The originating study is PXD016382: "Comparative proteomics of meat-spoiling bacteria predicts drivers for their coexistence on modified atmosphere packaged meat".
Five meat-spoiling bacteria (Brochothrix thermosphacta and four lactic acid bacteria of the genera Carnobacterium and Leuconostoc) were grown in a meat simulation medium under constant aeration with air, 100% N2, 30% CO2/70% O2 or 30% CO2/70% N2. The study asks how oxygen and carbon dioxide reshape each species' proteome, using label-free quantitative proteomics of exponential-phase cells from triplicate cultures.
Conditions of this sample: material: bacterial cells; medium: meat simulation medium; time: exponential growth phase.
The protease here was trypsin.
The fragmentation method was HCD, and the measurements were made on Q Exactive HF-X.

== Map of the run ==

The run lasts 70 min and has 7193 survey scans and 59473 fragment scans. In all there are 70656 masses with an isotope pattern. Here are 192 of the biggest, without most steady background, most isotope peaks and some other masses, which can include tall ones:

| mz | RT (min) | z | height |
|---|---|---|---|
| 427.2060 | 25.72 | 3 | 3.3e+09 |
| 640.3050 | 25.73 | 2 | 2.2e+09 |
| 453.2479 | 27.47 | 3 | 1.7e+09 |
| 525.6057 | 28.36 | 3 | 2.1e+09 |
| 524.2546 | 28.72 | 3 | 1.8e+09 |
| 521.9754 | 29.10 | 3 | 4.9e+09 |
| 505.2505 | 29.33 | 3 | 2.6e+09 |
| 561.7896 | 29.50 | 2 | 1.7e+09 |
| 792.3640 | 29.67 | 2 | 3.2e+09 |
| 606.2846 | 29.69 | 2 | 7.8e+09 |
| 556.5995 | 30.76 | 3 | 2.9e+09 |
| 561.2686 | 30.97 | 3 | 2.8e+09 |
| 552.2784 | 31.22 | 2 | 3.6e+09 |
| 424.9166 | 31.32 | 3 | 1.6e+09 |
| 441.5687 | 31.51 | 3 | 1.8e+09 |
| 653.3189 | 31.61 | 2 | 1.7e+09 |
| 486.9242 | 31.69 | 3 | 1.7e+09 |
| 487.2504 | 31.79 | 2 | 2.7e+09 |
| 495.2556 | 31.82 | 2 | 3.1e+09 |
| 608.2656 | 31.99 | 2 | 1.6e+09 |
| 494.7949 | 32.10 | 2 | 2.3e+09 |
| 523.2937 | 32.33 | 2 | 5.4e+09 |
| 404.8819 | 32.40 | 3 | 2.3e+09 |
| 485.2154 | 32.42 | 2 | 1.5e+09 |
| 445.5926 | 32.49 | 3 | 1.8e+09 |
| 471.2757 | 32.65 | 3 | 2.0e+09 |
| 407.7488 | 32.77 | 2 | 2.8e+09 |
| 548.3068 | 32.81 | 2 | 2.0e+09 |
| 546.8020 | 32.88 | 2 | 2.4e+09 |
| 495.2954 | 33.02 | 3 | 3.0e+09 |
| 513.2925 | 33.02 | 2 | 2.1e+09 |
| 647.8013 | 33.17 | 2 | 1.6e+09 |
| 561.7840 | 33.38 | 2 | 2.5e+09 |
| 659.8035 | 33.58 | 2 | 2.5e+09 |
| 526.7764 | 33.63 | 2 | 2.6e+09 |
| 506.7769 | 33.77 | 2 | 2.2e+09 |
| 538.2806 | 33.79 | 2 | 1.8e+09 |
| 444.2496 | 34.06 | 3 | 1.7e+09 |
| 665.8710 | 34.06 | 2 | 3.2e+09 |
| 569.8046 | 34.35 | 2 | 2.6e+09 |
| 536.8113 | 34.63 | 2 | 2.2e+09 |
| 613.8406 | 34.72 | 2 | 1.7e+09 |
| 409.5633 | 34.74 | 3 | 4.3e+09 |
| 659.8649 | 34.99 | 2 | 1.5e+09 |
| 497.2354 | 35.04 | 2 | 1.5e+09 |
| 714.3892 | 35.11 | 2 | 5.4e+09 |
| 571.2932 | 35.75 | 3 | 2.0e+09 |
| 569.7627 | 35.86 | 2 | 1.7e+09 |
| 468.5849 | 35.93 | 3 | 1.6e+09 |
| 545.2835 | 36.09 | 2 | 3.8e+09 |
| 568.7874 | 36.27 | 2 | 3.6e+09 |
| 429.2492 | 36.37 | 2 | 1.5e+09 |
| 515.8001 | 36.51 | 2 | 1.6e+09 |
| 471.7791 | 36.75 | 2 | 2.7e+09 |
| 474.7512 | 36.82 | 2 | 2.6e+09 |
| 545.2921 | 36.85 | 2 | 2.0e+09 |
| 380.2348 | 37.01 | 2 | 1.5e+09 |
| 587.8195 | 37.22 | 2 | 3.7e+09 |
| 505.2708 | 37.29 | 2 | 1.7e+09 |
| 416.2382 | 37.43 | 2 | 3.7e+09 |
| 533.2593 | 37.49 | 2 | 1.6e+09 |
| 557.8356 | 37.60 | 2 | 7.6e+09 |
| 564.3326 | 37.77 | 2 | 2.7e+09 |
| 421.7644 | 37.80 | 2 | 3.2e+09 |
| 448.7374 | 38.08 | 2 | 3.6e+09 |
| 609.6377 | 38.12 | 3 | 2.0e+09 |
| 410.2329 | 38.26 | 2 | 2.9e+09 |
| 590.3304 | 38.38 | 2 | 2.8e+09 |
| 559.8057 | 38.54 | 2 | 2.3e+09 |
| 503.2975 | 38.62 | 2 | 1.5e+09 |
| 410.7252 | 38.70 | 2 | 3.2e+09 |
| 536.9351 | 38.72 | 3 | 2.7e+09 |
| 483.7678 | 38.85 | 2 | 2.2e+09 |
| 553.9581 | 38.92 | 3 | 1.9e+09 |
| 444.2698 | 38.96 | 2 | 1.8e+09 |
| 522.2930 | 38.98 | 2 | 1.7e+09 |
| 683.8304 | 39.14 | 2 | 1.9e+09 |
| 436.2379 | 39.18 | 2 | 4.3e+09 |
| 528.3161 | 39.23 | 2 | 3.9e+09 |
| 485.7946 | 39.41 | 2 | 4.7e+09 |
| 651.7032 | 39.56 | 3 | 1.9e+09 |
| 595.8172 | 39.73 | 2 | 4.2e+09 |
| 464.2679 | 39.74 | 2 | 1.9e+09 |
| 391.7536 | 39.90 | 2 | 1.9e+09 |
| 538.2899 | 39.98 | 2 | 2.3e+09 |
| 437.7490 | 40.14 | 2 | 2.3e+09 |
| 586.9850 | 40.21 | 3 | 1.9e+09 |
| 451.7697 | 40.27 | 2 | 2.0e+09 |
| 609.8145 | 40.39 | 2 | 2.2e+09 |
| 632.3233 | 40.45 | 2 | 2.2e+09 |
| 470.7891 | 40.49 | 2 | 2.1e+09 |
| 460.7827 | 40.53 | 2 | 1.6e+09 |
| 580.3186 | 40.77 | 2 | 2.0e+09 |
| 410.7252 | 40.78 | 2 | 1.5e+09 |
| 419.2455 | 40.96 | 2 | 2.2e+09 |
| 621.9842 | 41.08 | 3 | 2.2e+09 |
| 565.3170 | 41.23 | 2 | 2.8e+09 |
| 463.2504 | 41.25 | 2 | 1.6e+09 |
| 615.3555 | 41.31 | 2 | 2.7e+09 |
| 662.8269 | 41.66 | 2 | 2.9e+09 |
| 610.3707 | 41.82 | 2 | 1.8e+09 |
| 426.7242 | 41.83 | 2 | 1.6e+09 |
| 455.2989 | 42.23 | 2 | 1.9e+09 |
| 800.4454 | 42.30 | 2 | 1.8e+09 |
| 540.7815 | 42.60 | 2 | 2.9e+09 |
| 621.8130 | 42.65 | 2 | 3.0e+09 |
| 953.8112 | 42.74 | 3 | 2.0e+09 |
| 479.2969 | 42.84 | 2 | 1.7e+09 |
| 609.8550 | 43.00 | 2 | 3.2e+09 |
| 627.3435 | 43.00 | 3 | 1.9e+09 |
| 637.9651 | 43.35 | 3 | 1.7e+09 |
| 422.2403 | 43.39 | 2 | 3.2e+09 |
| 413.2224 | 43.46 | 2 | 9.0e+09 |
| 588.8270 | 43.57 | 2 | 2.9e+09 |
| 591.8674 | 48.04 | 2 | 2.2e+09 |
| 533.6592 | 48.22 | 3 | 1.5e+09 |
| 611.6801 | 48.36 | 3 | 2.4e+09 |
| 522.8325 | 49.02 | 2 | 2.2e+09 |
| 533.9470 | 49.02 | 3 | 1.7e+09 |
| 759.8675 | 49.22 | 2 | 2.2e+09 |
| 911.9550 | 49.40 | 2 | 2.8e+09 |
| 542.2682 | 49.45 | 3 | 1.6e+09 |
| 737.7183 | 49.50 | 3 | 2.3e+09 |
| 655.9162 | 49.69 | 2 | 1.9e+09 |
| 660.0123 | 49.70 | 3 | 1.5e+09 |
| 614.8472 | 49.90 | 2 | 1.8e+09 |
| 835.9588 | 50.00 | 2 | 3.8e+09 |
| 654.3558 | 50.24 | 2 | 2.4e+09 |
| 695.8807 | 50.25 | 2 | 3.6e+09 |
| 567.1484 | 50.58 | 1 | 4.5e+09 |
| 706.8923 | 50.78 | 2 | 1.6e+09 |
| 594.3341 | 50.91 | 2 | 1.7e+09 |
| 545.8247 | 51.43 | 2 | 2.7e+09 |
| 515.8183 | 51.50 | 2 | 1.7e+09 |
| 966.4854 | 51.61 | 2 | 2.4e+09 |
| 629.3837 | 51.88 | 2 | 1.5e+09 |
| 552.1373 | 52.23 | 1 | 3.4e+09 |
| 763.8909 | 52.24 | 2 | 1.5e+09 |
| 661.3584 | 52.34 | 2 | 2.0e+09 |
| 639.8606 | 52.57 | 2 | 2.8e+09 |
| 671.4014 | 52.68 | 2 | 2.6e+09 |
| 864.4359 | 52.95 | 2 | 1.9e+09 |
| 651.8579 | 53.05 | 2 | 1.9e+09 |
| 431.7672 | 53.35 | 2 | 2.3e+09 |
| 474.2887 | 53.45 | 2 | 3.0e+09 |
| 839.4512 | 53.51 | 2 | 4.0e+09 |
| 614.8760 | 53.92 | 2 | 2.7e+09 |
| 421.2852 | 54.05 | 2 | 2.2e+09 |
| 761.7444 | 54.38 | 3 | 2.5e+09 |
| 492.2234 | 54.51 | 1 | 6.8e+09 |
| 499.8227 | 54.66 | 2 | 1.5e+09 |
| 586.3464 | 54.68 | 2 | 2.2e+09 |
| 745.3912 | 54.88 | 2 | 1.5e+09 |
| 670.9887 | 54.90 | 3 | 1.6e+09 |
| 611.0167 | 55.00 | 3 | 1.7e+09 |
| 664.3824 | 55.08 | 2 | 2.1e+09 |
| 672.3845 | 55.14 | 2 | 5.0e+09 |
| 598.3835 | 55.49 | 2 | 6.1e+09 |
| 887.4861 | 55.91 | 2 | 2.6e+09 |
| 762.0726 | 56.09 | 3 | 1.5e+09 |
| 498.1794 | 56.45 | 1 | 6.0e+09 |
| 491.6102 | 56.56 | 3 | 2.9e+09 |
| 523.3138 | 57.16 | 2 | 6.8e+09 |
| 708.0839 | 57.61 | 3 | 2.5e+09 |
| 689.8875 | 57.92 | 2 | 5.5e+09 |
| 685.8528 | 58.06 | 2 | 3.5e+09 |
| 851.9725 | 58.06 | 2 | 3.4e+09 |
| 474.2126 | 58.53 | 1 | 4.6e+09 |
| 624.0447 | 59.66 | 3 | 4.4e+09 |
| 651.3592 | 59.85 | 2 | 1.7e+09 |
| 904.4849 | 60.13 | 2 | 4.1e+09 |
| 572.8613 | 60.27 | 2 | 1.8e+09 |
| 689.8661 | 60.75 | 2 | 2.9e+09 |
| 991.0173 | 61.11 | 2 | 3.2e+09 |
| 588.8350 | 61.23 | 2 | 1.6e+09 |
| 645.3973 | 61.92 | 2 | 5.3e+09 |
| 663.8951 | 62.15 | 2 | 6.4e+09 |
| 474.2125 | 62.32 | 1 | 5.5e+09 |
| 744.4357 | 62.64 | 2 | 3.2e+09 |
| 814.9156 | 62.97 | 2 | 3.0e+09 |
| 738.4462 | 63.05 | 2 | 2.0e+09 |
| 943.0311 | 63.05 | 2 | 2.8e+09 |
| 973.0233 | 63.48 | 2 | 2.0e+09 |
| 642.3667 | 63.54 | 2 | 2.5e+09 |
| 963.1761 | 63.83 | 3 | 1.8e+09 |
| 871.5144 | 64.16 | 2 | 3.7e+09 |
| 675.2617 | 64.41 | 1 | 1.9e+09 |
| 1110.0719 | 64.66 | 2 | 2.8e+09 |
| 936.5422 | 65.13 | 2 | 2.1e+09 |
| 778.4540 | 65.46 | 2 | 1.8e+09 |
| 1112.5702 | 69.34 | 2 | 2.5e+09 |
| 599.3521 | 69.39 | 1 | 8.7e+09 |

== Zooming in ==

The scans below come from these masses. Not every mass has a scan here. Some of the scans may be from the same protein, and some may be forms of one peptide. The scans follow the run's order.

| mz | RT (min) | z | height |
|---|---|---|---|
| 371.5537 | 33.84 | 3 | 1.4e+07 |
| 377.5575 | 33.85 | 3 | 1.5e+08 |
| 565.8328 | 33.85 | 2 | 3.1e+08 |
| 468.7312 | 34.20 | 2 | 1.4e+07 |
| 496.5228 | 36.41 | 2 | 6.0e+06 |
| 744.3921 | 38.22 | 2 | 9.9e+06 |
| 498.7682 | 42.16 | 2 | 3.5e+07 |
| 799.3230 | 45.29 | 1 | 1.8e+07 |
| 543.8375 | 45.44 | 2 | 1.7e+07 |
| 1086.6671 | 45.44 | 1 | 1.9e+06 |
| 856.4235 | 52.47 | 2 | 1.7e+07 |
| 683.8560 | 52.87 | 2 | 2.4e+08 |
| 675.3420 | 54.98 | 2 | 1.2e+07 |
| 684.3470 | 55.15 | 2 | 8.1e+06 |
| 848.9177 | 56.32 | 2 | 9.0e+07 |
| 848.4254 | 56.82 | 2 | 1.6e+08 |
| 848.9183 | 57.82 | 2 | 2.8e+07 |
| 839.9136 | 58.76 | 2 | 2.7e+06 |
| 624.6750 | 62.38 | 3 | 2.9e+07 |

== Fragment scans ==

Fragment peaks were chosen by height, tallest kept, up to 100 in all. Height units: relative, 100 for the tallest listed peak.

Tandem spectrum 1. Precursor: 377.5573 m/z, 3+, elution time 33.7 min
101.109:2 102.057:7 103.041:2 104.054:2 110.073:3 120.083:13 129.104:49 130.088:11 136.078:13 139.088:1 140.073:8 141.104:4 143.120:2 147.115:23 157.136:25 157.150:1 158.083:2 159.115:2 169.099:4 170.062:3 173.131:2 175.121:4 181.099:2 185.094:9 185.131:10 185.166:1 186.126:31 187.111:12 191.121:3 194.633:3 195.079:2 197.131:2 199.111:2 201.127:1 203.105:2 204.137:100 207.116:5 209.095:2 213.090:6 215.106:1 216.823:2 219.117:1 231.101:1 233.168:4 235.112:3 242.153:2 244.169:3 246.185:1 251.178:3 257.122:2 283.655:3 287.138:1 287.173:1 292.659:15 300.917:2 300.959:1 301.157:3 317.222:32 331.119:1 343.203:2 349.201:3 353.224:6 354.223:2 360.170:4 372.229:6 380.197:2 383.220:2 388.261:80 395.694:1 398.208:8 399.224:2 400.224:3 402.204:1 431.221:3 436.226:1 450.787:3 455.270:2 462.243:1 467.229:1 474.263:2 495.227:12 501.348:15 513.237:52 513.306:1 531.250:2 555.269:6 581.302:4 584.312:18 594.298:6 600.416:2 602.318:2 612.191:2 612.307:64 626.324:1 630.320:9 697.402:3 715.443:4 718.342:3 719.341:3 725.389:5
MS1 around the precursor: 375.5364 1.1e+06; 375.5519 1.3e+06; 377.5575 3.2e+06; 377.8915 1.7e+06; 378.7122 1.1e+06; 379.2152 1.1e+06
Fragment annotation:
* 101.109 = imm K
* 102.057 = a1
* 129.104 = y1-H2O
* 130.088 = y1-NH3
* 147.115 = y1
* 157.136 = int. IA-CO
* 159.115 = y3 2+
* 185.131 = int. IA
* 186.126 = y2-H2O
* 187.111 = y2-NH3
* 194.633 = y4 2+
* 203.105 = a2
* 204.137 = y2
* 213.090 = b2-H2O
* 215.106 = int. DV
* 231.101 = b2
* 242.153 = int. AIG
* 251.178 = y5 2+
* 257.122 = b5-H2O 2+
* 287.173 = int. TGK
* 301.157 = int. GKD
* 317.222 = y3
* 343.203 = int. KDV
* 388.261 = y4
* 398.208 = b4-H2O
* 400.224 = int. GKDV
* 402.204 = int. TGKD
* 450.787 = y9 2+
* 501.348 = y5
* 513.237 = b5-H2O
* 531.250 = b5
* 600.416 = y6
* 602.318 = a6
* 612.307 = b6-H2O
* 630.320 = b6
* 715.443 = y7
* 725.389 = b7-H2O
Best hit: ETGKDVIAIGK
Match confidence: 99%

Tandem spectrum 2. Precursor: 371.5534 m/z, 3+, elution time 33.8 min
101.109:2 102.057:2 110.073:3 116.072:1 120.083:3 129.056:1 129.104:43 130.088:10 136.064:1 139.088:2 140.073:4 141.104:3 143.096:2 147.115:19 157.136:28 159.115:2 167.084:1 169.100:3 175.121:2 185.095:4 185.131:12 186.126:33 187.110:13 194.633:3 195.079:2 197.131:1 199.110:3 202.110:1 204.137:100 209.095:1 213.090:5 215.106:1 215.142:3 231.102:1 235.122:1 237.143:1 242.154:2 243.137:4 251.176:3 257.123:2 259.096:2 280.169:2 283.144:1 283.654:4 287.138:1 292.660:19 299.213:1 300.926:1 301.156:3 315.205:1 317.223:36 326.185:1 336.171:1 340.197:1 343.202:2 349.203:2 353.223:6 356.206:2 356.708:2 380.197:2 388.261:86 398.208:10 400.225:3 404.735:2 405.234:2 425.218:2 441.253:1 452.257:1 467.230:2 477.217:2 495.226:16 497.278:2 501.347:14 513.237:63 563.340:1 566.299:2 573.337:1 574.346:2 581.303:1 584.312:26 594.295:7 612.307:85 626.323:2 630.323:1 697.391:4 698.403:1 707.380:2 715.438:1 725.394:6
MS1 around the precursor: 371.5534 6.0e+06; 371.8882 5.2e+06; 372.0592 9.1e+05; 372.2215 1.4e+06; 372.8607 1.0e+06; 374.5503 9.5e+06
Compared with scan 1, this peptide measures about 18.01 Da lighter. Recurring here: scan 1's y2, y3, y3 2+, y4, y4 2+, y5, y5 2+ and y7. Shifted by that mass: that scan's b2 to 213.090, b5 to 513.237, b6 to 612.307.
Fragment annotation:
* 101.109 = imm K
* 102.057 = imm E
* 129.104 = y1-H2O
* 130.088 = y1-NH3
* 147.115 = y1
* 157.136 = int. IA-CO
* 159.115 = y3 2+
* 185.095 = a2
* 185.131 = int. IA
* 186.126 = y2-H2O
* 187.110 = y2-NH3
* 194.633 = y4 2+
* 195.079 = b2-H2O
* 204.137 = y2
* 213.090 = b2
* 215.106 = int. DV
* 242.154 = int. AIG
* 251.176 = y5 2+
* 257.123 = b5 2+
* 299.213 = y3-H2O
* 301.156 = int. GKD
* 317.223 = y3
* 343.202 = int. KDV
* 380.197 = b4-H2O
* 388.261 = y4
* 398.208 = b4
* 400.225 = int. GKDV
* 495.226 = b5-H2O
* 501.347 = y5
* 513.237 = b5
* 584.312 = a6
* 594.295 = b6-H2O
* 612.307 = b6
* 707.380 = b7-H2O
* 715.438 = y7
* 725.394 = b7
Best hit: (pyro)-ETGKDVIAIGK
Match confidence: 75%

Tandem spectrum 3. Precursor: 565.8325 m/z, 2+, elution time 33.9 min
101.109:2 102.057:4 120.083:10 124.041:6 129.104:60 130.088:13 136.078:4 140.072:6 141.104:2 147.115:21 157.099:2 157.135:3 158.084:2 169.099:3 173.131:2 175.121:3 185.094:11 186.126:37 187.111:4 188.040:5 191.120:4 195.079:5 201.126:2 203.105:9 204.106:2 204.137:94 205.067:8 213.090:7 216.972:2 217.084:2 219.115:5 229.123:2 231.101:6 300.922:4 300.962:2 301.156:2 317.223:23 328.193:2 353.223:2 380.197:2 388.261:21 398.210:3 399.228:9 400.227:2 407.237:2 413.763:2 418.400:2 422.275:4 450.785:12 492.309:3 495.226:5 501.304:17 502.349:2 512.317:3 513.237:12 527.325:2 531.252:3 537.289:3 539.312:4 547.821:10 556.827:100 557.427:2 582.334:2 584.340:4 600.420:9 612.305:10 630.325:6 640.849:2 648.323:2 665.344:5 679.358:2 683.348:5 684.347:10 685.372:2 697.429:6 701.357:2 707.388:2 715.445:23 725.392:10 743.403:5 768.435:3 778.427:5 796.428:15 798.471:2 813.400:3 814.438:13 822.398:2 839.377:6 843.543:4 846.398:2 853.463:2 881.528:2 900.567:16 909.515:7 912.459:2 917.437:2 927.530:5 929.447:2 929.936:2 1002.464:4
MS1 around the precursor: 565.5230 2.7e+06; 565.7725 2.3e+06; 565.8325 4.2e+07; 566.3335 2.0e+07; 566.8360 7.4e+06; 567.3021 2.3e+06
The same neutral mass as scan 1, at another charge and at about the same time. Recurring here: that scan's b6, y1, y2, y3, y4, y6, y7 and y9 2+.
Fragment annotation:
* 101.109 = imm K
* 102.057 = a1
* 129.104 = y1-H2O
* 130.088 = y1-NH3
* 147.115 = y1
* 186.126 = y2-H2O
* 187.111 = y2-NH3
* 203.105 = a2
* 204.137 = y2
* 213.090 = b2-H2O
* 231.101 = b2
* 301.156 = int. GKD
* 317.223 = y3
* 328.193 = int. DVI
* 388.261 = y4
* 398.210 = b4-H2O
* 399.228 = int. DVIA
* 400.227 = int. GKDV
* 413.763 = y8-NH3 2+
* 422.275 = y8 2+
* 450.785 = y9 2+
* 492.309 = y10-H2O 2+
* 513.237 = b5-H2O
* 531.252 = b5
* 556.827 = parent-H2O 2+
* 600.420 = y6
* 612.305 = b6-H2O
* 630.325 = b6
* 697.429 = y7-H2O
* 715.445 = y7
* 725.392 = b7-H2O
* 743.403 = b7
* 796.428 = b8-H2O
* 814.438 = b8
* 843.543 = y8
* 900.567 = y9
* 909.515 = b9-H2O
* 927.530 = b9
Best hit: ETGKDVIAIGK
Match confidence: 99%

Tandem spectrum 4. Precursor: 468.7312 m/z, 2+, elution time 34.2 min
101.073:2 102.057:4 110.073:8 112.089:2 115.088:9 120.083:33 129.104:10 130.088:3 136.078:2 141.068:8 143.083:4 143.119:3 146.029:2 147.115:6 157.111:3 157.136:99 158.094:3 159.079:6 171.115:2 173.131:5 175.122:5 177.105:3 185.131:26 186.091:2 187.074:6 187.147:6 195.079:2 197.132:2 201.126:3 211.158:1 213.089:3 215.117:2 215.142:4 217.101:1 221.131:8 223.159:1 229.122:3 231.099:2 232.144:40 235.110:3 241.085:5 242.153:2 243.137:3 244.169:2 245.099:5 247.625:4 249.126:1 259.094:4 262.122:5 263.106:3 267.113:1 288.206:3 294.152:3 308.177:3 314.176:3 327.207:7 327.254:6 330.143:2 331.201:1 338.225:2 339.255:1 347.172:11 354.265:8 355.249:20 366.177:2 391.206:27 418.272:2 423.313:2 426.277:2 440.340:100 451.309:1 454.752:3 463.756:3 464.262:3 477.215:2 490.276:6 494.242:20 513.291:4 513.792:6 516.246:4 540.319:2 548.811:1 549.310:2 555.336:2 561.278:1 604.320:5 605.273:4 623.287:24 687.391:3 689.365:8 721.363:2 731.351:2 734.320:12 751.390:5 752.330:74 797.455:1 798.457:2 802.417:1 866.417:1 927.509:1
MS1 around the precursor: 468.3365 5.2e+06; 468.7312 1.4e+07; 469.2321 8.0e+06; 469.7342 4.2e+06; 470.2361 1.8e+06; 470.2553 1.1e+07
Fragment annotation:
* 102.057 = imm E
* 112.089 = imm R-NH3
* 120.083 = imm F
* 157.111 = y1-H2O
* 157.136 = a2
* 158.094 = y1-NH3
* 175.122 = y1
* 185.131 = b2
* 215.117 = y2-NH3
* 215.142 = int. IE-CO
* 231.099 = int. EE-CO
* 232.144 = y2
* 235.110 = int. FD-CO
* 241.085 = int. EE-H2O
* 243.137 = int. IE
* 247.625 = y4 2+
* 259.094 = int. EE
* 263.106 = int. FD
* 314.176 = b3
* 330.143 = y3-NH3
* 347.172 = y3
* 477.215 = y4-NH3
* 494.242 = y4
* 605.273 = y5-H2O
* 623.287 = y5
* 734.320 = y6-H2O
* 752.330 = y6
Best hit: AIEEFDGR
Match confidence: 99%
Further peaks fit a co-eluting peptide: ADFNVPM(ox)K, 2+, precursor 469.23. Ions: y1 147.115, b2 187.074, y2 294.152, y3 391.206, y4 490.276, y5 604.320, y6 751.390, y7 866.417

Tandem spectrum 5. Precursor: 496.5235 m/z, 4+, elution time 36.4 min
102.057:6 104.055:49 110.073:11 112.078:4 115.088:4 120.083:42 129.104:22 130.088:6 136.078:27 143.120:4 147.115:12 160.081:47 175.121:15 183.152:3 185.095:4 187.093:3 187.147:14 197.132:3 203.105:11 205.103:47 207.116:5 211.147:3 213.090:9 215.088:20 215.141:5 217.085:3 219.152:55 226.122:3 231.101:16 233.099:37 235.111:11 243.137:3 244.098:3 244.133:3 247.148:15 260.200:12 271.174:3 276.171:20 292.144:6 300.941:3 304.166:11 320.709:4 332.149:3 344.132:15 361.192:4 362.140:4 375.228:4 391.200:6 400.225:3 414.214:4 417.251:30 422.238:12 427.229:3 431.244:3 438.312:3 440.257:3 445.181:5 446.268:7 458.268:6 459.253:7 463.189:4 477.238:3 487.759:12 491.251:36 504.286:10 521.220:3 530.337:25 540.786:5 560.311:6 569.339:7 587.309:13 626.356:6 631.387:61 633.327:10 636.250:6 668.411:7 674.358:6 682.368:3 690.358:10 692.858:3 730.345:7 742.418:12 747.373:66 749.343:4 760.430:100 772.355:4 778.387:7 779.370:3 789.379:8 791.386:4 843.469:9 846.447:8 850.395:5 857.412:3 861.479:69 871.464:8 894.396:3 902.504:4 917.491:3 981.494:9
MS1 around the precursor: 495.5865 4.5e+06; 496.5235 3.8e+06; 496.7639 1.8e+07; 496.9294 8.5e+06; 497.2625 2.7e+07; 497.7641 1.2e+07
Fragment annotation:
* 102.057 = imm E
* 104.055 = imm M
* 110.073 = imm H
* 129.104 = y1-H2O
* 130.088 = y1-NH3
* 136.078 = imm Y
* 147.115 = y1
* 203.105 = a2
* 213.090 = b2-H2O
* 231.101 = b2
* 414.214 = y7 2+
* 446.268 = y4
* 459.253 = y9-CH4SO 2+
* 491.251 = y9 2+
* 540.786 = y10 2+
* 569.339 = b5
* 626.356 = y6-CH4SO
* 668.411 = b6
* 690.358 = y6
* 902.504 = b8
* 917.491 = y9-CH4SO
* 981.494 = y9
Best hit: TEKPIVYAVPGHPM(ox)VAEK at M+1
Match confidence: 85%

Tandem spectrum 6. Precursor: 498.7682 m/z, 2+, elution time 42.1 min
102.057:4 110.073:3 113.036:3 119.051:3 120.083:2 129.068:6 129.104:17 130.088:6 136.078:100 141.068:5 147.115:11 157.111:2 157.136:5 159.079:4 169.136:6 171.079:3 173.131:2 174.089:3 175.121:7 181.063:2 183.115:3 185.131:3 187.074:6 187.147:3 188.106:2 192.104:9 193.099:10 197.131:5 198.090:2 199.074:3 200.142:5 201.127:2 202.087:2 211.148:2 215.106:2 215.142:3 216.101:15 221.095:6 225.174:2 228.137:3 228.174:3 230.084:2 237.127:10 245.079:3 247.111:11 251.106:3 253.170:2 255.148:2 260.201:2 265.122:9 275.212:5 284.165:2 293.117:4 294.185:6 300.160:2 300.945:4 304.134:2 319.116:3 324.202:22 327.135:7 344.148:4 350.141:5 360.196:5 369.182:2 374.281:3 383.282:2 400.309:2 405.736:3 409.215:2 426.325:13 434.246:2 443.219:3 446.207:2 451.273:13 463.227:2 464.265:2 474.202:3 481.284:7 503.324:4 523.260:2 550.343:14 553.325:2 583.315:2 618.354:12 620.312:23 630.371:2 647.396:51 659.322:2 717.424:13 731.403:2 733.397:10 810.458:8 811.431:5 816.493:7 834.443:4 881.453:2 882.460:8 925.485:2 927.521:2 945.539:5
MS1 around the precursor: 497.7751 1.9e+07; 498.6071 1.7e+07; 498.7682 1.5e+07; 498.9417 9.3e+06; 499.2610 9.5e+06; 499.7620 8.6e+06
Fragment annotation:
* 136.078 = imm Y
* 157.111 = y1-H2O
* 159.079 = a2
* 175.121 = y1
* 187.074 = b2
* 324.202 = y5 2+
* 350.141 = b3
* 360.196 = int. YPV
* 405.736 = y6 2+
* 434.246 = y3-NH3
* 451.273 = y3
* 523.260 = int. YPVY
* 550.343 = y4
* 630.371 = y5-NH3
* 647.396 = y5
* 810.458 = y6
* 925.485 = y7
Best hit: ADYPVYLR
Match confidence: 99%
Further peaks fit a co-eluting peptide: TNLGYEVVDEVKK, 3+, precursor 498.61. Ions: y1 147.115, b2 216.101, y2 275.212, y3 374.281, y4 503.324, y5 618.354, y6 717.424, y7 816.493, y8 945.539

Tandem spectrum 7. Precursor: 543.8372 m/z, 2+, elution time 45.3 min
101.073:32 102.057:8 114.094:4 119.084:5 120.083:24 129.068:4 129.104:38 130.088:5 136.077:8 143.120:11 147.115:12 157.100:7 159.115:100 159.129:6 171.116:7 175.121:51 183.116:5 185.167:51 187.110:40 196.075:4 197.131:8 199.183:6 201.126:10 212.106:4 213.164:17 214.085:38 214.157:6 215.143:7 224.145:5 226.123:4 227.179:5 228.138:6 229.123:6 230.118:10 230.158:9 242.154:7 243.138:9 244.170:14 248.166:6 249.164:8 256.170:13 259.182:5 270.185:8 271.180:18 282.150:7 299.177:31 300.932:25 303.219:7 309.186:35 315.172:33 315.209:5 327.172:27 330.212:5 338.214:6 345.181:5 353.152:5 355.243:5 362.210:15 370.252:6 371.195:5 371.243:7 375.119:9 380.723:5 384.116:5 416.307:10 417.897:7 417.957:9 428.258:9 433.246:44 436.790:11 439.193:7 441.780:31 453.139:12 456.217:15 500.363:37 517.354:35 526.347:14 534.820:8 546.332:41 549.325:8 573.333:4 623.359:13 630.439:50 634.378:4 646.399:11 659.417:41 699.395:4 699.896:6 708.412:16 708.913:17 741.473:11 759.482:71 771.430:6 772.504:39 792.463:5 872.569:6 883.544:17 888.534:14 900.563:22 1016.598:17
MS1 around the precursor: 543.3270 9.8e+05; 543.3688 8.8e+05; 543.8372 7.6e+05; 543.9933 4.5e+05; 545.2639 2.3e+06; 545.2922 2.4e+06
Fragment annotation:
* 101.073 = imm Q
* 129.104 = y1-H2O
* 130.088 = y1-NH3
* 147.115 = y1
* 159.115 = a2
* 187.110 = b2
* 230.158 = y2-H2O
* 248.166 = y2
* 299.177 = int. LAN
* 315.172 = b3
* 330.212 = y6 2+
* 345.181 = y3-NH3
* 362.210 = y3
* 428.258 = b4
* 433.246 = y4
* 441.780 = y8-H2O 2+
* 546.332 = y5
* 659.417 = y6
* 772.504 = y7
* 883.544 = y8-NH3
* 900.563 = y8
Best hit: SVQLLLANTK
Match confidence: 99%

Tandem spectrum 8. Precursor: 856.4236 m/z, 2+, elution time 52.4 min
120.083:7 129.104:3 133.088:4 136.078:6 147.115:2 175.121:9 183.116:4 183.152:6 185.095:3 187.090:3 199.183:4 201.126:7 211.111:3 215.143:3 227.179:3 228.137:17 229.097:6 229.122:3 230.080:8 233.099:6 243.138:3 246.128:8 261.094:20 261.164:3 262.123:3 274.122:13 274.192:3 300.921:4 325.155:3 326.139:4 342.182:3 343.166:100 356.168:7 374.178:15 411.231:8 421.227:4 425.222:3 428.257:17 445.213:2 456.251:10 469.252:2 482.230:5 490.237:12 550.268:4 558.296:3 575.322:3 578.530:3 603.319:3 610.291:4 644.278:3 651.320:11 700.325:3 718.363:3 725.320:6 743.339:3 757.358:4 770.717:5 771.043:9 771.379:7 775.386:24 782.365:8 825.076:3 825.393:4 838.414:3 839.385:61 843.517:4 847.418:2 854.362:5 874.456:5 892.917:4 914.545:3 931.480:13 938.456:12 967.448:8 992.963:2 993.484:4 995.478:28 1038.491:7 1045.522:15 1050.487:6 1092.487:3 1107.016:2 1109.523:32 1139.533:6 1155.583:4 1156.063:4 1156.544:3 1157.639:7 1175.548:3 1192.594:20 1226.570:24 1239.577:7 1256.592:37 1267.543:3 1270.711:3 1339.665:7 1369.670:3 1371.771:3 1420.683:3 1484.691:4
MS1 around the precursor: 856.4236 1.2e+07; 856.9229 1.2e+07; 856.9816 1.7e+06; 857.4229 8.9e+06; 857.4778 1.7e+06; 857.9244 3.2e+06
Fragment annotation:
* 120.083 = imm F
* 175.121 = y1
* 201.126 = int. DI-CO
* 211.111 = b2-NH3
* 228.137 = b2
* 229.122 = int. DI
* 230.080 = int. ND
* 233.099 = int. MT
* 261.164 = int. IF
* 262.123 = int. FN
* 274.192 = y2
* 325.155 = b3-H2O
* 326.139 = b3-NH3
* 343.166 = b3
* 421.227 = y3
* 428.257 = a4
* 456.251 = b4
* 490.237 = int. NDIF
* 550.268 = y4
* 603.319 = b5
* 651.320 = y5
* 718.363 = y6-CH4SO
* 757.358 = b7-NH3
* 775.386 = y7-CH4SO
* 782.365 = y6
* 839.385 = y7
* 847.418 = parent-H2O 2+
* 874.456 = y8-CH4SO
* 931.480 = y9-CH4SO
* 938.456 = y8
* 995.478 = y9
* 1045.522 = y10-CH4SO
* 1092.487 = y10-NH3
* 1109.523 = y10
* 1192.594 = y11-CH4SO
* 1239.577 = y11-NH3
* 1256.592 = y11
* 1369.670 = y12
Best hit: INDIFNGVGMTEM(ox)VR
Match confidence: 99%
Further peaks fit a co-eluting peptide: EMLISTALEDQYGDK, 2+, precursor 856.91. Ions: y1 147.115, b2 261.094, b3 374.178, y4 482.230, y5 610.291, y6 725.320, y7 854.362, y8 967.448, y9 1038.491, y10 1139.533, y11 1226.570

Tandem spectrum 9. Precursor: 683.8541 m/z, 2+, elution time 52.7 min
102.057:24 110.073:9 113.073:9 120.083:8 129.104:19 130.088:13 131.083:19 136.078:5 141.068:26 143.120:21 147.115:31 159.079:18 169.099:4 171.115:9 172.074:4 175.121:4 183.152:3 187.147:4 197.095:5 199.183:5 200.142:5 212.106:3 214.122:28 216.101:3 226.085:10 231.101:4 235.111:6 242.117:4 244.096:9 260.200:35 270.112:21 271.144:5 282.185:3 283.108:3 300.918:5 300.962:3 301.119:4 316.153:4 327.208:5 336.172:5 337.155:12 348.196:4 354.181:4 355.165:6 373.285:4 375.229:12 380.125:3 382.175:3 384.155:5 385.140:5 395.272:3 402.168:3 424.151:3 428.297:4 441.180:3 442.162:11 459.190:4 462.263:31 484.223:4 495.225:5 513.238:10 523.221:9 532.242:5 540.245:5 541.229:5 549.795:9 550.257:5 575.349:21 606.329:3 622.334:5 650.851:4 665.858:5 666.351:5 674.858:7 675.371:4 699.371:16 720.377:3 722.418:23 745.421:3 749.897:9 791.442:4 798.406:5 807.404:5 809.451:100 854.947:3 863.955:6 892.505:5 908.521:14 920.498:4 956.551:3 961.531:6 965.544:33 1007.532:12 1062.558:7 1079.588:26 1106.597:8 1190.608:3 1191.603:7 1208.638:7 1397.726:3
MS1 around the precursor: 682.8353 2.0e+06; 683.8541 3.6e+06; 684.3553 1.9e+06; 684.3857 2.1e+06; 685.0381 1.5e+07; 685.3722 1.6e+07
Fragment annotation:
* 102.057 = imm E
* 120.083 = imm F
* 129.104 = y1-H2O
* 130.088 = y1-NH3
* 131.083 = a2
* 141.068 = b2-H2O
* 147.115 = y1
* 159.079 = b2
* 172.074 = int. NG
* 216.101 = int. EN-CO
* 226.085 = int. EN-H2O
* 231.101 = int. TE
* 235.111 = int. SF
* 244.096 = int. EN
* 260.200 = y2
* 270.112 = b3-H2O
* 271.144 = int. NGV
* 283.108 = int. ENG-H2O
* 301.119 = int. ENG
* 316.153 = int. LSD
* 348.196 = int. SFL
* 375.229 = y3
* 384.155 = b4-H2O
* 385.140 = b4-NH3
* 402.168 = b4
* 441.180 = b5-H2O
* 442.162 = b5-NH3
* 459.190 = b5
* 462.263 = y4
* 540.245 = b6-H2O
* 541.229 = b6-NH3
* 575.349 = y5
* 722.418 = y6
* 791.442 = y7-H2O
* 809.451 = y7
* 908.521 = y8
* 965.544 = y9
* 1062.558 = y10-NH3
* 1079.588 = y10
* 1191.603 = y11-NH3
* 1208.638 = y11
Best hit: GTENGVSFLSDLK
Match confidence: 99%

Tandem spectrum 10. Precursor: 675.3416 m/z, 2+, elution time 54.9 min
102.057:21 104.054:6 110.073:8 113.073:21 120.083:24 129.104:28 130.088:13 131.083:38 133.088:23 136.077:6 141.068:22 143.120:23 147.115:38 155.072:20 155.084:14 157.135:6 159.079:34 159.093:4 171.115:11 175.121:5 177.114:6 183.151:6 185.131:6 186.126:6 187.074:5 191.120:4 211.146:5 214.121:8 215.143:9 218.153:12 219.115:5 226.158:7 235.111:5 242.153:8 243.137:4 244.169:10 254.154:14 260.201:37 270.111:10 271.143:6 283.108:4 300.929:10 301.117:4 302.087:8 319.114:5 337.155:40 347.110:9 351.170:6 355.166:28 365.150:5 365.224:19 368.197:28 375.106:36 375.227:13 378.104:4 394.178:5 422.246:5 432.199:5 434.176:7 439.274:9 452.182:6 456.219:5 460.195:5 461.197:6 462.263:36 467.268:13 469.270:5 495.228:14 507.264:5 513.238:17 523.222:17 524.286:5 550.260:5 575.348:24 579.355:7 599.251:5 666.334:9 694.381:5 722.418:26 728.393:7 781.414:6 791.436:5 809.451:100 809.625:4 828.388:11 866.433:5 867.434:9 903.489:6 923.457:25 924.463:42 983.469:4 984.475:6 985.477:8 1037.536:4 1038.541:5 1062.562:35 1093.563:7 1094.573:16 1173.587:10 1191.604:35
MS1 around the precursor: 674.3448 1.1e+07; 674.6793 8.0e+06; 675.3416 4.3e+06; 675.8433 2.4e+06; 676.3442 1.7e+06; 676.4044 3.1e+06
Compared with scan 9, this peptide measures about 17.03 Da lighter. Recurring here: scan 9's b2, y1, y2, y3, y4, y5, y6 and y7. Moved by the same mass: scan 9's y10 to 1062.562, y11 to 1191.604.
Fragment annotation:
* 102.057 = imm E
* 120.083 = imm F
* 129.104 = y1-H2O
* 130.088 = y1-NH3
* 131.083 = a2
* 141.068 = b2-H2O
* 147.115 = y1
* 159.079 = b2
* 260.201 = y2
* 270.111 = b3-H2O
* 375.227 = y3
* 462.263 = y4
* 523.222 = b6-H2O
* 575.348 = y5
* 666.334 = parent-H2O 2+
* 722.418 = y6
* 791.436 = y7-H2O
* 809.451 = y7
* 1062.562 = y10
* 1173.587 = y11-H2O
* 1191.604 = y11
Best hit: GTEN(-nh3)GVSFLSDLK
Match confidence: 70%

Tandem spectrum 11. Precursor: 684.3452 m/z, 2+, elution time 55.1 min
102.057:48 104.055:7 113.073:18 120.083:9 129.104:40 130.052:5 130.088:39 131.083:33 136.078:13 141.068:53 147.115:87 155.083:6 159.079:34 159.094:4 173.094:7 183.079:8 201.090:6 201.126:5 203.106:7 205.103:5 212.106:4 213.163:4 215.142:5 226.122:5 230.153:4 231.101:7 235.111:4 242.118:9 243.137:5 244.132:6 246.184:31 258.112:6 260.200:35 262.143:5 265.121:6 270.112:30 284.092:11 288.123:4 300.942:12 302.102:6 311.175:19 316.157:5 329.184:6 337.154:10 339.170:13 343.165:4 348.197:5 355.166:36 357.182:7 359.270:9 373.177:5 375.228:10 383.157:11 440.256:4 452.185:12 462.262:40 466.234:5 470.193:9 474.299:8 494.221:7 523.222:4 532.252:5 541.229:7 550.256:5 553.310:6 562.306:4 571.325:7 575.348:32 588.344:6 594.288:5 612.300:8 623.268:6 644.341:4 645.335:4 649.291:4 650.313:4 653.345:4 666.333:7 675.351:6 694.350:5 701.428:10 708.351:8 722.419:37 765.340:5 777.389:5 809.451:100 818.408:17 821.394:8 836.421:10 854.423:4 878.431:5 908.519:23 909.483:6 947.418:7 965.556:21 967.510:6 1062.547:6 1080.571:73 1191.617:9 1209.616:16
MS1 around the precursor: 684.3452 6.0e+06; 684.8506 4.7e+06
Relative to scan 9, the neutral mass is about 0.98 Da heavier. Shared peaks include scan 9's y1, y2, y3, y4, y5, y6, y7 and y8. Shifted by that mass: that scan's y10 to 1080.571, y11 to 1209.616.
Fragment annotation:
* 102.057 = imm E
* 120.083 = imm F
* 129.104 = y1-H2O
* 130.088 = y1-NH3
* 131.083 = a2
* 141.068 = b2-H2O
* 147.115 = y1
* 159.079 = b2
* 201.126 = int. LS
* 203.106 = int. TE-CO
* 226.122 = int. GVS-H2O
* 231.101 = int. TE
* 235.111 = int. SF
* 244.132 = int. GVS
* 260.200 = y2
* 270.112 = b3-H2O
* 284.092 = int. EN(deam)G-H2O
* 288.123 = b3
* 302.102 = int. EN(deam)G
* 316.157 = int. LSD
* 348.197 = int. SFL
* 375.228 = y3
* 462.262 = y4
* 541.229 = b6-H2O
* 575.348 = y5
* 722.419 = y6
* 809.451 = y7
* 908.519 = y8
* 1080.571 = y10
* 1209.616 = y11
Best hit: GTEN(deam)GVSFLSDLK
Match confidence: 99%

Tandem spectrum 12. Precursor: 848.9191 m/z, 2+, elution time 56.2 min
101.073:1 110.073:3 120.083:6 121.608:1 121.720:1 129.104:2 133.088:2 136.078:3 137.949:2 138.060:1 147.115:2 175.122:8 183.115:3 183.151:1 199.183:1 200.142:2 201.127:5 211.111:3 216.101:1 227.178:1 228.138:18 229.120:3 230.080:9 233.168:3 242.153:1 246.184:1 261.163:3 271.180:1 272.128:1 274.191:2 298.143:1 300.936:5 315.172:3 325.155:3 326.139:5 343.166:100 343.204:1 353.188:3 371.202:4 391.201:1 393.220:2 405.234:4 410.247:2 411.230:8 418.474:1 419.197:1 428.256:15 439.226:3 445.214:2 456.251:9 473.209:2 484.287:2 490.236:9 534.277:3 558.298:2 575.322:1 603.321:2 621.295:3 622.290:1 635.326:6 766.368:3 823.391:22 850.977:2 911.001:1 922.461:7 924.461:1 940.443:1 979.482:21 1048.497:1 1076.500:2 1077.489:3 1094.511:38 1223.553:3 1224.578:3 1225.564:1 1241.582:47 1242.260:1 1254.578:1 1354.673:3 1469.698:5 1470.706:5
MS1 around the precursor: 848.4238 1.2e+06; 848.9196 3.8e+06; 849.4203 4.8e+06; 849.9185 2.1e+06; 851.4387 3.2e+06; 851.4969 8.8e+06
Compared with scan 8, this peptide measures about 15.01 Da lighter. The peaks in common include scan 8's b2, b3, b4, b5, y1 and y2. Moved by the same mass: that scan's y10 to 1094.511, y11 to 1241.582, y12 to 1354.673.
Fragment annotation:
* 120.083 = imm F
* 175.122 = y1
* 200.142 = a2
* 201.127 = int. DI-CO
* 211.111 = b2-NH3
* 228.138 = b2
* 229.120 = int. DI
* 230.080 = int. ND
* 233.168 = int. IF-CO
* 261.163 = int. IF
* 272.128 = int. N(deam)GV
* 274.191 = y2
* 315.172 = a3
* 325.155 = b3-H2O
* 326.139 = b3-NH3
* 343.166 = b3
* 405.234 = y3
* 419.197 = int. FN(deam)GV
* 428.256 = a4
* 439.226 = b4-NH3
* 456.251 = b4
* 490.236 = int. NDIF
* 534.277 = y4
* 603.321 = b5
* 621.295 = y11 2+
* 635.326 = y5
* 766.368 = y6
* 823.391 = y7
* 922.461 = y8
* 979.482 = y9
* 1076.500 = y10-H2O
* 1077.489 = y10-NH3
* 1094.511 = y10
* 1241.582 = y11
* 1354.673 = y12
* 1469.698 = y13
* 1470.706 = y13 isotope
Best hit: INDIFN(deam)GVGMTEMVR
Match confidence: 99%

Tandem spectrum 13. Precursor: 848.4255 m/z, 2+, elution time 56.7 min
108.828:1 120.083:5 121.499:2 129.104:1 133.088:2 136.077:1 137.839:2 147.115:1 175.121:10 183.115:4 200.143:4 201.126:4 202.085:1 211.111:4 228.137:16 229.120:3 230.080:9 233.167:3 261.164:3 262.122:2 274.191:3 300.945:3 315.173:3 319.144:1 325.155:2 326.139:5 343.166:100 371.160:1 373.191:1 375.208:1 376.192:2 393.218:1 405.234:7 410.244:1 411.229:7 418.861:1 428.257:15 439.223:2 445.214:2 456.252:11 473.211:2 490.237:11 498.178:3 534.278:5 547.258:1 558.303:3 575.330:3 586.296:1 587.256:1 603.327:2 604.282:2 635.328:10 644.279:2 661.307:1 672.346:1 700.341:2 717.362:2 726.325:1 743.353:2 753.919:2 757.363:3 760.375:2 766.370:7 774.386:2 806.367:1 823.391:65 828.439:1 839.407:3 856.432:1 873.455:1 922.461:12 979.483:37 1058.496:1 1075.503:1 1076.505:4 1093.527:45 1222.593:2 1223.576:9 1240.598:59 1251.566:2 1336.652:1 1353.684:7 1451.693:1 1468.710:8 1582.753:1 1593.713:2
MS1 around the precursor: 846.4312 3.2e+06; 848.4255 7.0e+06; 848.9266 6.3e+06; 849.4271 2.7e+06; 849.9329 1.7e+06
Against scan 12, the neutral mass is about 0.99 Da lighter. Recurring here: that scan's y2, y3, y4, y5, y6, y7, y8 and y9. Moved by the same mass: scan 12's y10 to 1093.527, y11 to 1240.598, y12 to 1353.684, y13 to 1468.710.
Fragment annotation:
* 120.083 = imm F
* 175.121 = y1
* 200.143 = a2
* 201.126 = int. DI-CO
* 202.085 = int. ND-CO
* 211.111 = b2-NH3
* 228.137 = b2
* 229.120 = int. DI
* 230.080 = int. ND
* 233.167 = int. IF-CO
* 261.164 = int. IF
* 262.122 = int. FN
* 274.191 = y2
* 315.173 = a3
* 319.144 = int. FNG
* 325.155 = b3-H2O
* 326.139 = b3-NH3
* 343.166 = b3
* 375.208 = int. IFN
* 376.192 = int. DIF
* 405.234 = y3
* 428.257 = a4
* 439.223 = b4-NH3
* 456.252 = b4
* 490.237 = int. NDIF
* 534.278 = y4
* 575.330 = a5
* 586.296 = b5-NH3
* 603.327 = b5
* 635.328 = y5
* 700.341 = b6-NH3
* 717.362 = b6
* 757.363 = b7-NH3
* 766.370 = y6
* 774.386 = b7
* 806.367 = y7-NH3
* 823.391 = y7
* 856.432 = b8-NH3
* 873.455 = b8
* 922.461 = y8
* 979.483 = y9
* 1076.505 = y10-NH3
* 1093.527 = y10
* 1222.593 = y11-H2O
* 1223.576 = y11-NH3
* 1240.598 = y11
* 1336.652 = y12-NH3
* 1353.684 = y12
* 1451.693 = y13-NH3
* 1468.710 = y13
* 1582.753 = y14
Best hit: INDIFNGVGMTEMVR
Match confidence: 99%

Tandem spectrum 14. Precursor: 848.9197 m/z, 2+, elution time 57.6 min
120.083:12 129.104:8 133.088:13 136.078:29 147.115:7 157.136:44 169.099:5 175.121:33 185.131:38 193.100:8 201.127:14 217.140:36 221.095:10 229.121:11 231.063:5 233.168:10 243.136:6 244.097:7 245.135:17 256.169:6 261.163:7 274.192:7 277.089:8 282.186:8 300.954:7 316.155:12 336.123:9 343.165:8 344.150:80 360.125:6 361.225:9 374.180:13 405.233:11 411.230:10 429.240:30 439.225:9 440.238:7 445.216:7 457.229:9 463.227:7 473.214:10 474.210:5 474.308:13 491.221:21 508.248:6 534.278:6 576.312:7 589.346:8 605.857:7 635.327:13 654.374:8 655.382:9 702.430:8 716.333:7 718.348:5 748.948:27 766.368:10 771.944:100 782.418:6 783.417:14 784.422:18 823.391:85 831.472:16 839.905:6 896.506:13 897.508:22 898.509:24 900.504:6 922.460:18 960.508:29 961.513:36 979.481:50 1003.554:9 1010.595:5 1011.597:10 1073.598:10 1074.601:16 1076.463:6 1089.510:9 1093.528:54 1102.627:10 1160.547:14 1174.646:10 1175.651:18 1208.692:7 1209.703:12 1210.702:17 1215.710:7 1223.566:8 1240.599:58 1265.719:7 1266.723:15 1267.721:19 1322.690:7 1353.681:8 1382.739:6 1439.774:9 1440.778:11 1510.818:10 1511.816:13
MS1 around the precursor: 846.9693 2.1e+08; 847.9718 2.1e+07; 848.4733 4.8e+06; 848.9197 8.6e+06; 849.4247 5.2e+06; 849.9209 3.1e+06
Same precursor as scan 12. A modification may sit on another residue here, which would move the fragments between the two sites. Shared peaks include scan 12's y2, y3, y4, y5, y6, y7, y8 and y9.
Fragment annotation:
* 120.083 = imm F
* 175.121 = y1
* 201.127 = a2
* 229.121 = b2
* 274.192 = y2
* 316.155 = a3
* 344.150 = b3
* 405.233 = y3
* 439.225 = b4-H2O
* 491.221 = int. N(deam)DIF
* 534.278 = y4
* 635.327 = y5
* 718.348 = b6
* 766.368 = y6
* 823.391 = y7
* 839.905 = parent-H2O 2+
* 922.460 = y8
* 979.481 = y9
* 1093.528 = y10
* 1223.566 = y11-NH3
* 1240.599 = y11
* 1353.681 = y12
Best hit: IN(deam)DIFNGVGMTEMVR
Match confidence: 98%

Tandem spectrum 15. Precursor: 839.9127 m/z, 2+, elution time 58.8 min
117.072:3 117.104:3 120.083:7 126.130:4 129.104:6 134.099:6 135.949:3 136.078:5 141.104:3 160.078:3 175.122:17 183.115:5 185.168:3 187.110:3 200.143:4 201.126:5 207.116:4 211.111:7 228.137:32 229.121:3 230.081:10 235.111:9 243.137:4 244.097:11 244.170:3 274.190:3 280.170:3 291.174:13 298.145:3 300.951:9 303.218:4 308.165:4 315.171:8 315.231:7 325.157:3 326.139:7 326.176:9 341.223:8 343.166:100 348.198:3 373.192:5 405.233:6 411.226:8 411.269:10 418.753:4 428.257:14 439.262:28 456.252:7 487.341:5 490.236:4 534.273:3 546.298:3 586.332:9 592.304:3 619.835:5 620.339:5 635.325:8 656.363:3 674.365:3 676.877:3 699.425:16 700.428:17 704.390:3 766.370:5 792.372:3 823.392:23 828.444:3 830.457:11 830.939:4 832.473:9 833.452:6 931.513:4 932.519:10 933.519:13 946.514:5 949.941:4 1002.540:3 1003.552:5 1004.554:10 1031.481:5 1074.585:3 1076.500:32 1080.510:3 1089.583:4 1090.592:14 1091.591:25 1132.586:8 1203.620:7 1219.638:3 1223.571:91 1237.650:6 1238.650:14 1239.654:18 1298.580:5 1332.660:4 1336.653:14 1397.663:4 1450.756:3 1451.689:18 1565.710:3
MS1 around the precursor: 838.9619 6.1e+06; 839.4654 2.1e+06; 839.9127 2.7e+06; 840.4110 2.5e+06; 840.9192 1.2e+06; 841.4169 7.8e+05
Compared with scan 13, this peptide measures about 17.03 Da lighter. Shared peaks include scan 13's b4, y1, y2, y3, y4, y5, y6 and y7. Shifted by that mass: that scan's y10 to 1076.500, y11 to 1223.571, y12 to 1336.653, y13 to 1451.689, y14 to 1565.710.
Fragment annotation:
* 120.083 = imm F
* 175.122 = y1
* 200.143 = a2
* 201.126 = int. DI-CO
* 211.111 = b2-NH3
* 228.137 = b2
* 229.121 = int. DI
* 230.081 = int. ND
* 274.190 = y2
* 315.171 = a3
* 325.157 = b3-H2O
* 326.139 = b3-NH3
* 343.166 = b3
* 405.233 = y3
* 428.257 = a4
* 456.252 = b4
* 490.236 = int. NDIF
* 534.273 = y4
* 635.325 = y5
* 766.370 = y6
* 823.392 = y7
* 1076.500 = y10
* 1223.571 = y11
* 1336.653 = y12
* 1451.689 = y13
* 1565.710 = y14
Best hit: INDIFN(-nh3)GVGMTEMVR
Match confidence: 70%

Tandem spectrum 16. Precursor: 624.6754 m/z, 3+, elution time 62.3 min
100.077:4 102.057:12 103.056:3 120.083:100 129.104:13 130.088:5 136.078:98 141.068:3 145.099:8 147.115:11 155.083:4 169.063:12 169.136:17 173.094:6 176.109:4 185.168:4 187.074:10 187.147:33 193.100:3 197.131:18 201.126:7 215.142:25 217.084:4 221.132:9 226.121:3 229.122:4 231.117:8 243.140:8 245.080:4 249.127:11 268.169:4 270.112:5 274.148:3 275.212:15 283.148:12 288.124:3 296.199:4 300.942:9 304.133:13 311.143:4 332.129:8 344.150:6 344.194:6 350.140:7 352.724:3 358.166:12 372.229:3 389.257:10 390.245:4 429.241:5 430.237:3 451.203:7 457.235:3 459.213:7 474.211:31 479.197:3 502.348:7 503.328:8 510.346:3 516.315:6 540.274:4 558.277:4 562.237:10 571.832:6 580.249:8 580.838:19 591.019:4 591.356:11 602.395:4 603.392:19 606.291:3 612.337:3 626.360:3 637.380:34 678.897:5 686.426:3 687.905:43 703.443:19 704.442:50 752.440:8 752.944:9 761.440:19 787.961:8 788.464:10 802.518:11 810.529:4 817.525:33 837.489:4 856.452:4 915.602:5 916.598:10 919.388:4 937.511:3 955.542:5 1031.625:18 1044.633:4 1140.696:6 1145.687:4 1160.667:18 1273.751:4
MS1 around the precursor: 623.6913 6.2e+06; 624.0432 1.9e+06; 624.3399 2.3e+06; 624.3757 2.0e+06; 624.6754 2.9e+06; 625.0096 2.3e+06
Fragment annotation:
* 102.057 = a1
* 120.083 = imm F
* 129.104 = y1-H2O
* 130.088 = y1-NH3
* 136.078 = imm Y
* 147.115 = y1
* 169.063 = b2-H2O
* 187.074 = b2
* 187.147 = int. TL-CO
* 197.131 = int. TL-H2O
* 215.142 = int. TL
* 217.084 = int. ED-CO
* 221.132 = int. FT-CO
* 231.117 = int. FT-H2O
* 245.080 = int. ED
* 249.127 = int. FT
* 275.212 = y2
* 283.148 = int. YF-CO
* 311.143 = int. YF
* 332.129 = b3-H2O
* 344.150 = int. EDV
* 350.140 = b3
* 352.724 = y6 2+
* 358.166 = int. LED
* 372.229 = y3-NH3
* 389.257 = y3
* 429.241 = int. DVLT
* 430.237 = int. TTLN
* 457.235 = int. LEDV
* 459.213 = int. TLED
* 479.197 = b4-H2O
* 516.315 = y9 2+
* 571.832 = y10-H2O 2+
* 580.249 = b5-H2O
* 580.838 = y10 2+
* 603.392 = y5
* 637.380 = y11 2+
* 678.897 = y12-H2O 2+
* 686.426 = y6-H2O
* 687.905 = y12 2+
* 704.442 = y6
* 752.440 = y13-H2O 2+
* 752.944 = y13-H2O 2+ isotope
* 761.440 = y13 2+
* 817.525 = y7
* 916.598 = y8
* 1031.625 = y9
* 1160.667 = y10
* 1273.751 = y11
Best hit: EGYFTLEDVLTTLNKK at M+1
Match confidence: 99%

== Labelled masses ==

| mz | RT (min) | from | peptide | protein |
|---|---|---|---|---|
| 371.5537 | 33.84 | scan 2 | (pyro)-ETGKDVIAIGK (uncertain) | deoB, if the peptide is right |
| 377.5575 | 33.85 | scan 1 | ETGKDVIAIGK | deoB |
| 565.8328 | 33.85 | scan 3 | ETGKDVIAIGK | deoB |
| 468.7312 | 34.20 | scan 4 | AIEEFDGR | deoB |
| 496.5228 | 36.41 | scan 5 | TEKPIVYAVPGHPM(ox)VAEK at M+1 | SAM-dependent methyltransferase (A0AAW8R7S3) |
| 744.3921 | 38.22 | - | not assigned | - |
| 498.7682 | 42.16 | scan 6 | ADYPVYLR | SAM-dependent methyltransferase (A0AAW8R7S3) |
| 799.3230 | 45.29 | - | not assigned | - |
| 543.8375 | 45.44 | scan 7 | SVQLLLANTK | SAM-dependent methyltransferase (A0AAW8R7S3) |
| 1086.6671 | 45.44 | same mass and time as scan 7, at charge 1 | SVQLLLANTK | SAM-dependent methyltransferase (A0AAW8R7S3) |
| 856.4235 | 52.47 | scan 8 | INDIFNGVGMTEM(ox)VR | deoB |
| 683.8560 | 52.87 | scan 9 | GTENGVSFLSDLK | deoB |
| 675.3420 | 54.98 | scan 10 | GTEN(-nh3)GVSFLSDLK (uncertain) | deoB, if the peptide is right |
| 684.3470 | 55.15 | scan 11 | GTEN(deam)GVSFLSDLK | deoB |
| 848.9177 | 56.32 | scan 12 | INDIFN(deam)GVGMTEMVR | deoB |
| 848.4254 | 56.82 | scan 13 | INDIFNGVGMTEMVR | deoB |
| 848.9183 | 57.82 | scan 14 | IN(deam)DIFNGVGMTEMVR | deoB |
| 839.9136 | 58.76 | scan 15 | INDIFN(-nh3)GVGMTEMVR (uncertain) | deoB, if the peptide is right |
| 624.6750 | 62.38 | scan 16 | EGYFTLEDVLTTLNKK at M+1 | SAM-dependent methyltransferase (A0AAW8R7S3) |

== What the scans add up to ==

- Scans 1, 3, 4, 8, 9, 11, 12, 13 and 14: 4 peptides of Phosphopentomutase (deoB, A0A4R9CID2). These scans cover residues 227-252, 298-305 and 376-388 of its 388 residues. Scans 2, 10 and 15 may belong here too.
- Scans 5, 6, 7 and 16: 4 peptides of SAM-dependent methyltransferase (MX635_01770, A0AAW8R7S3). These scans cover residues 27-34, 82-109 and 302-317 of its 353 residues.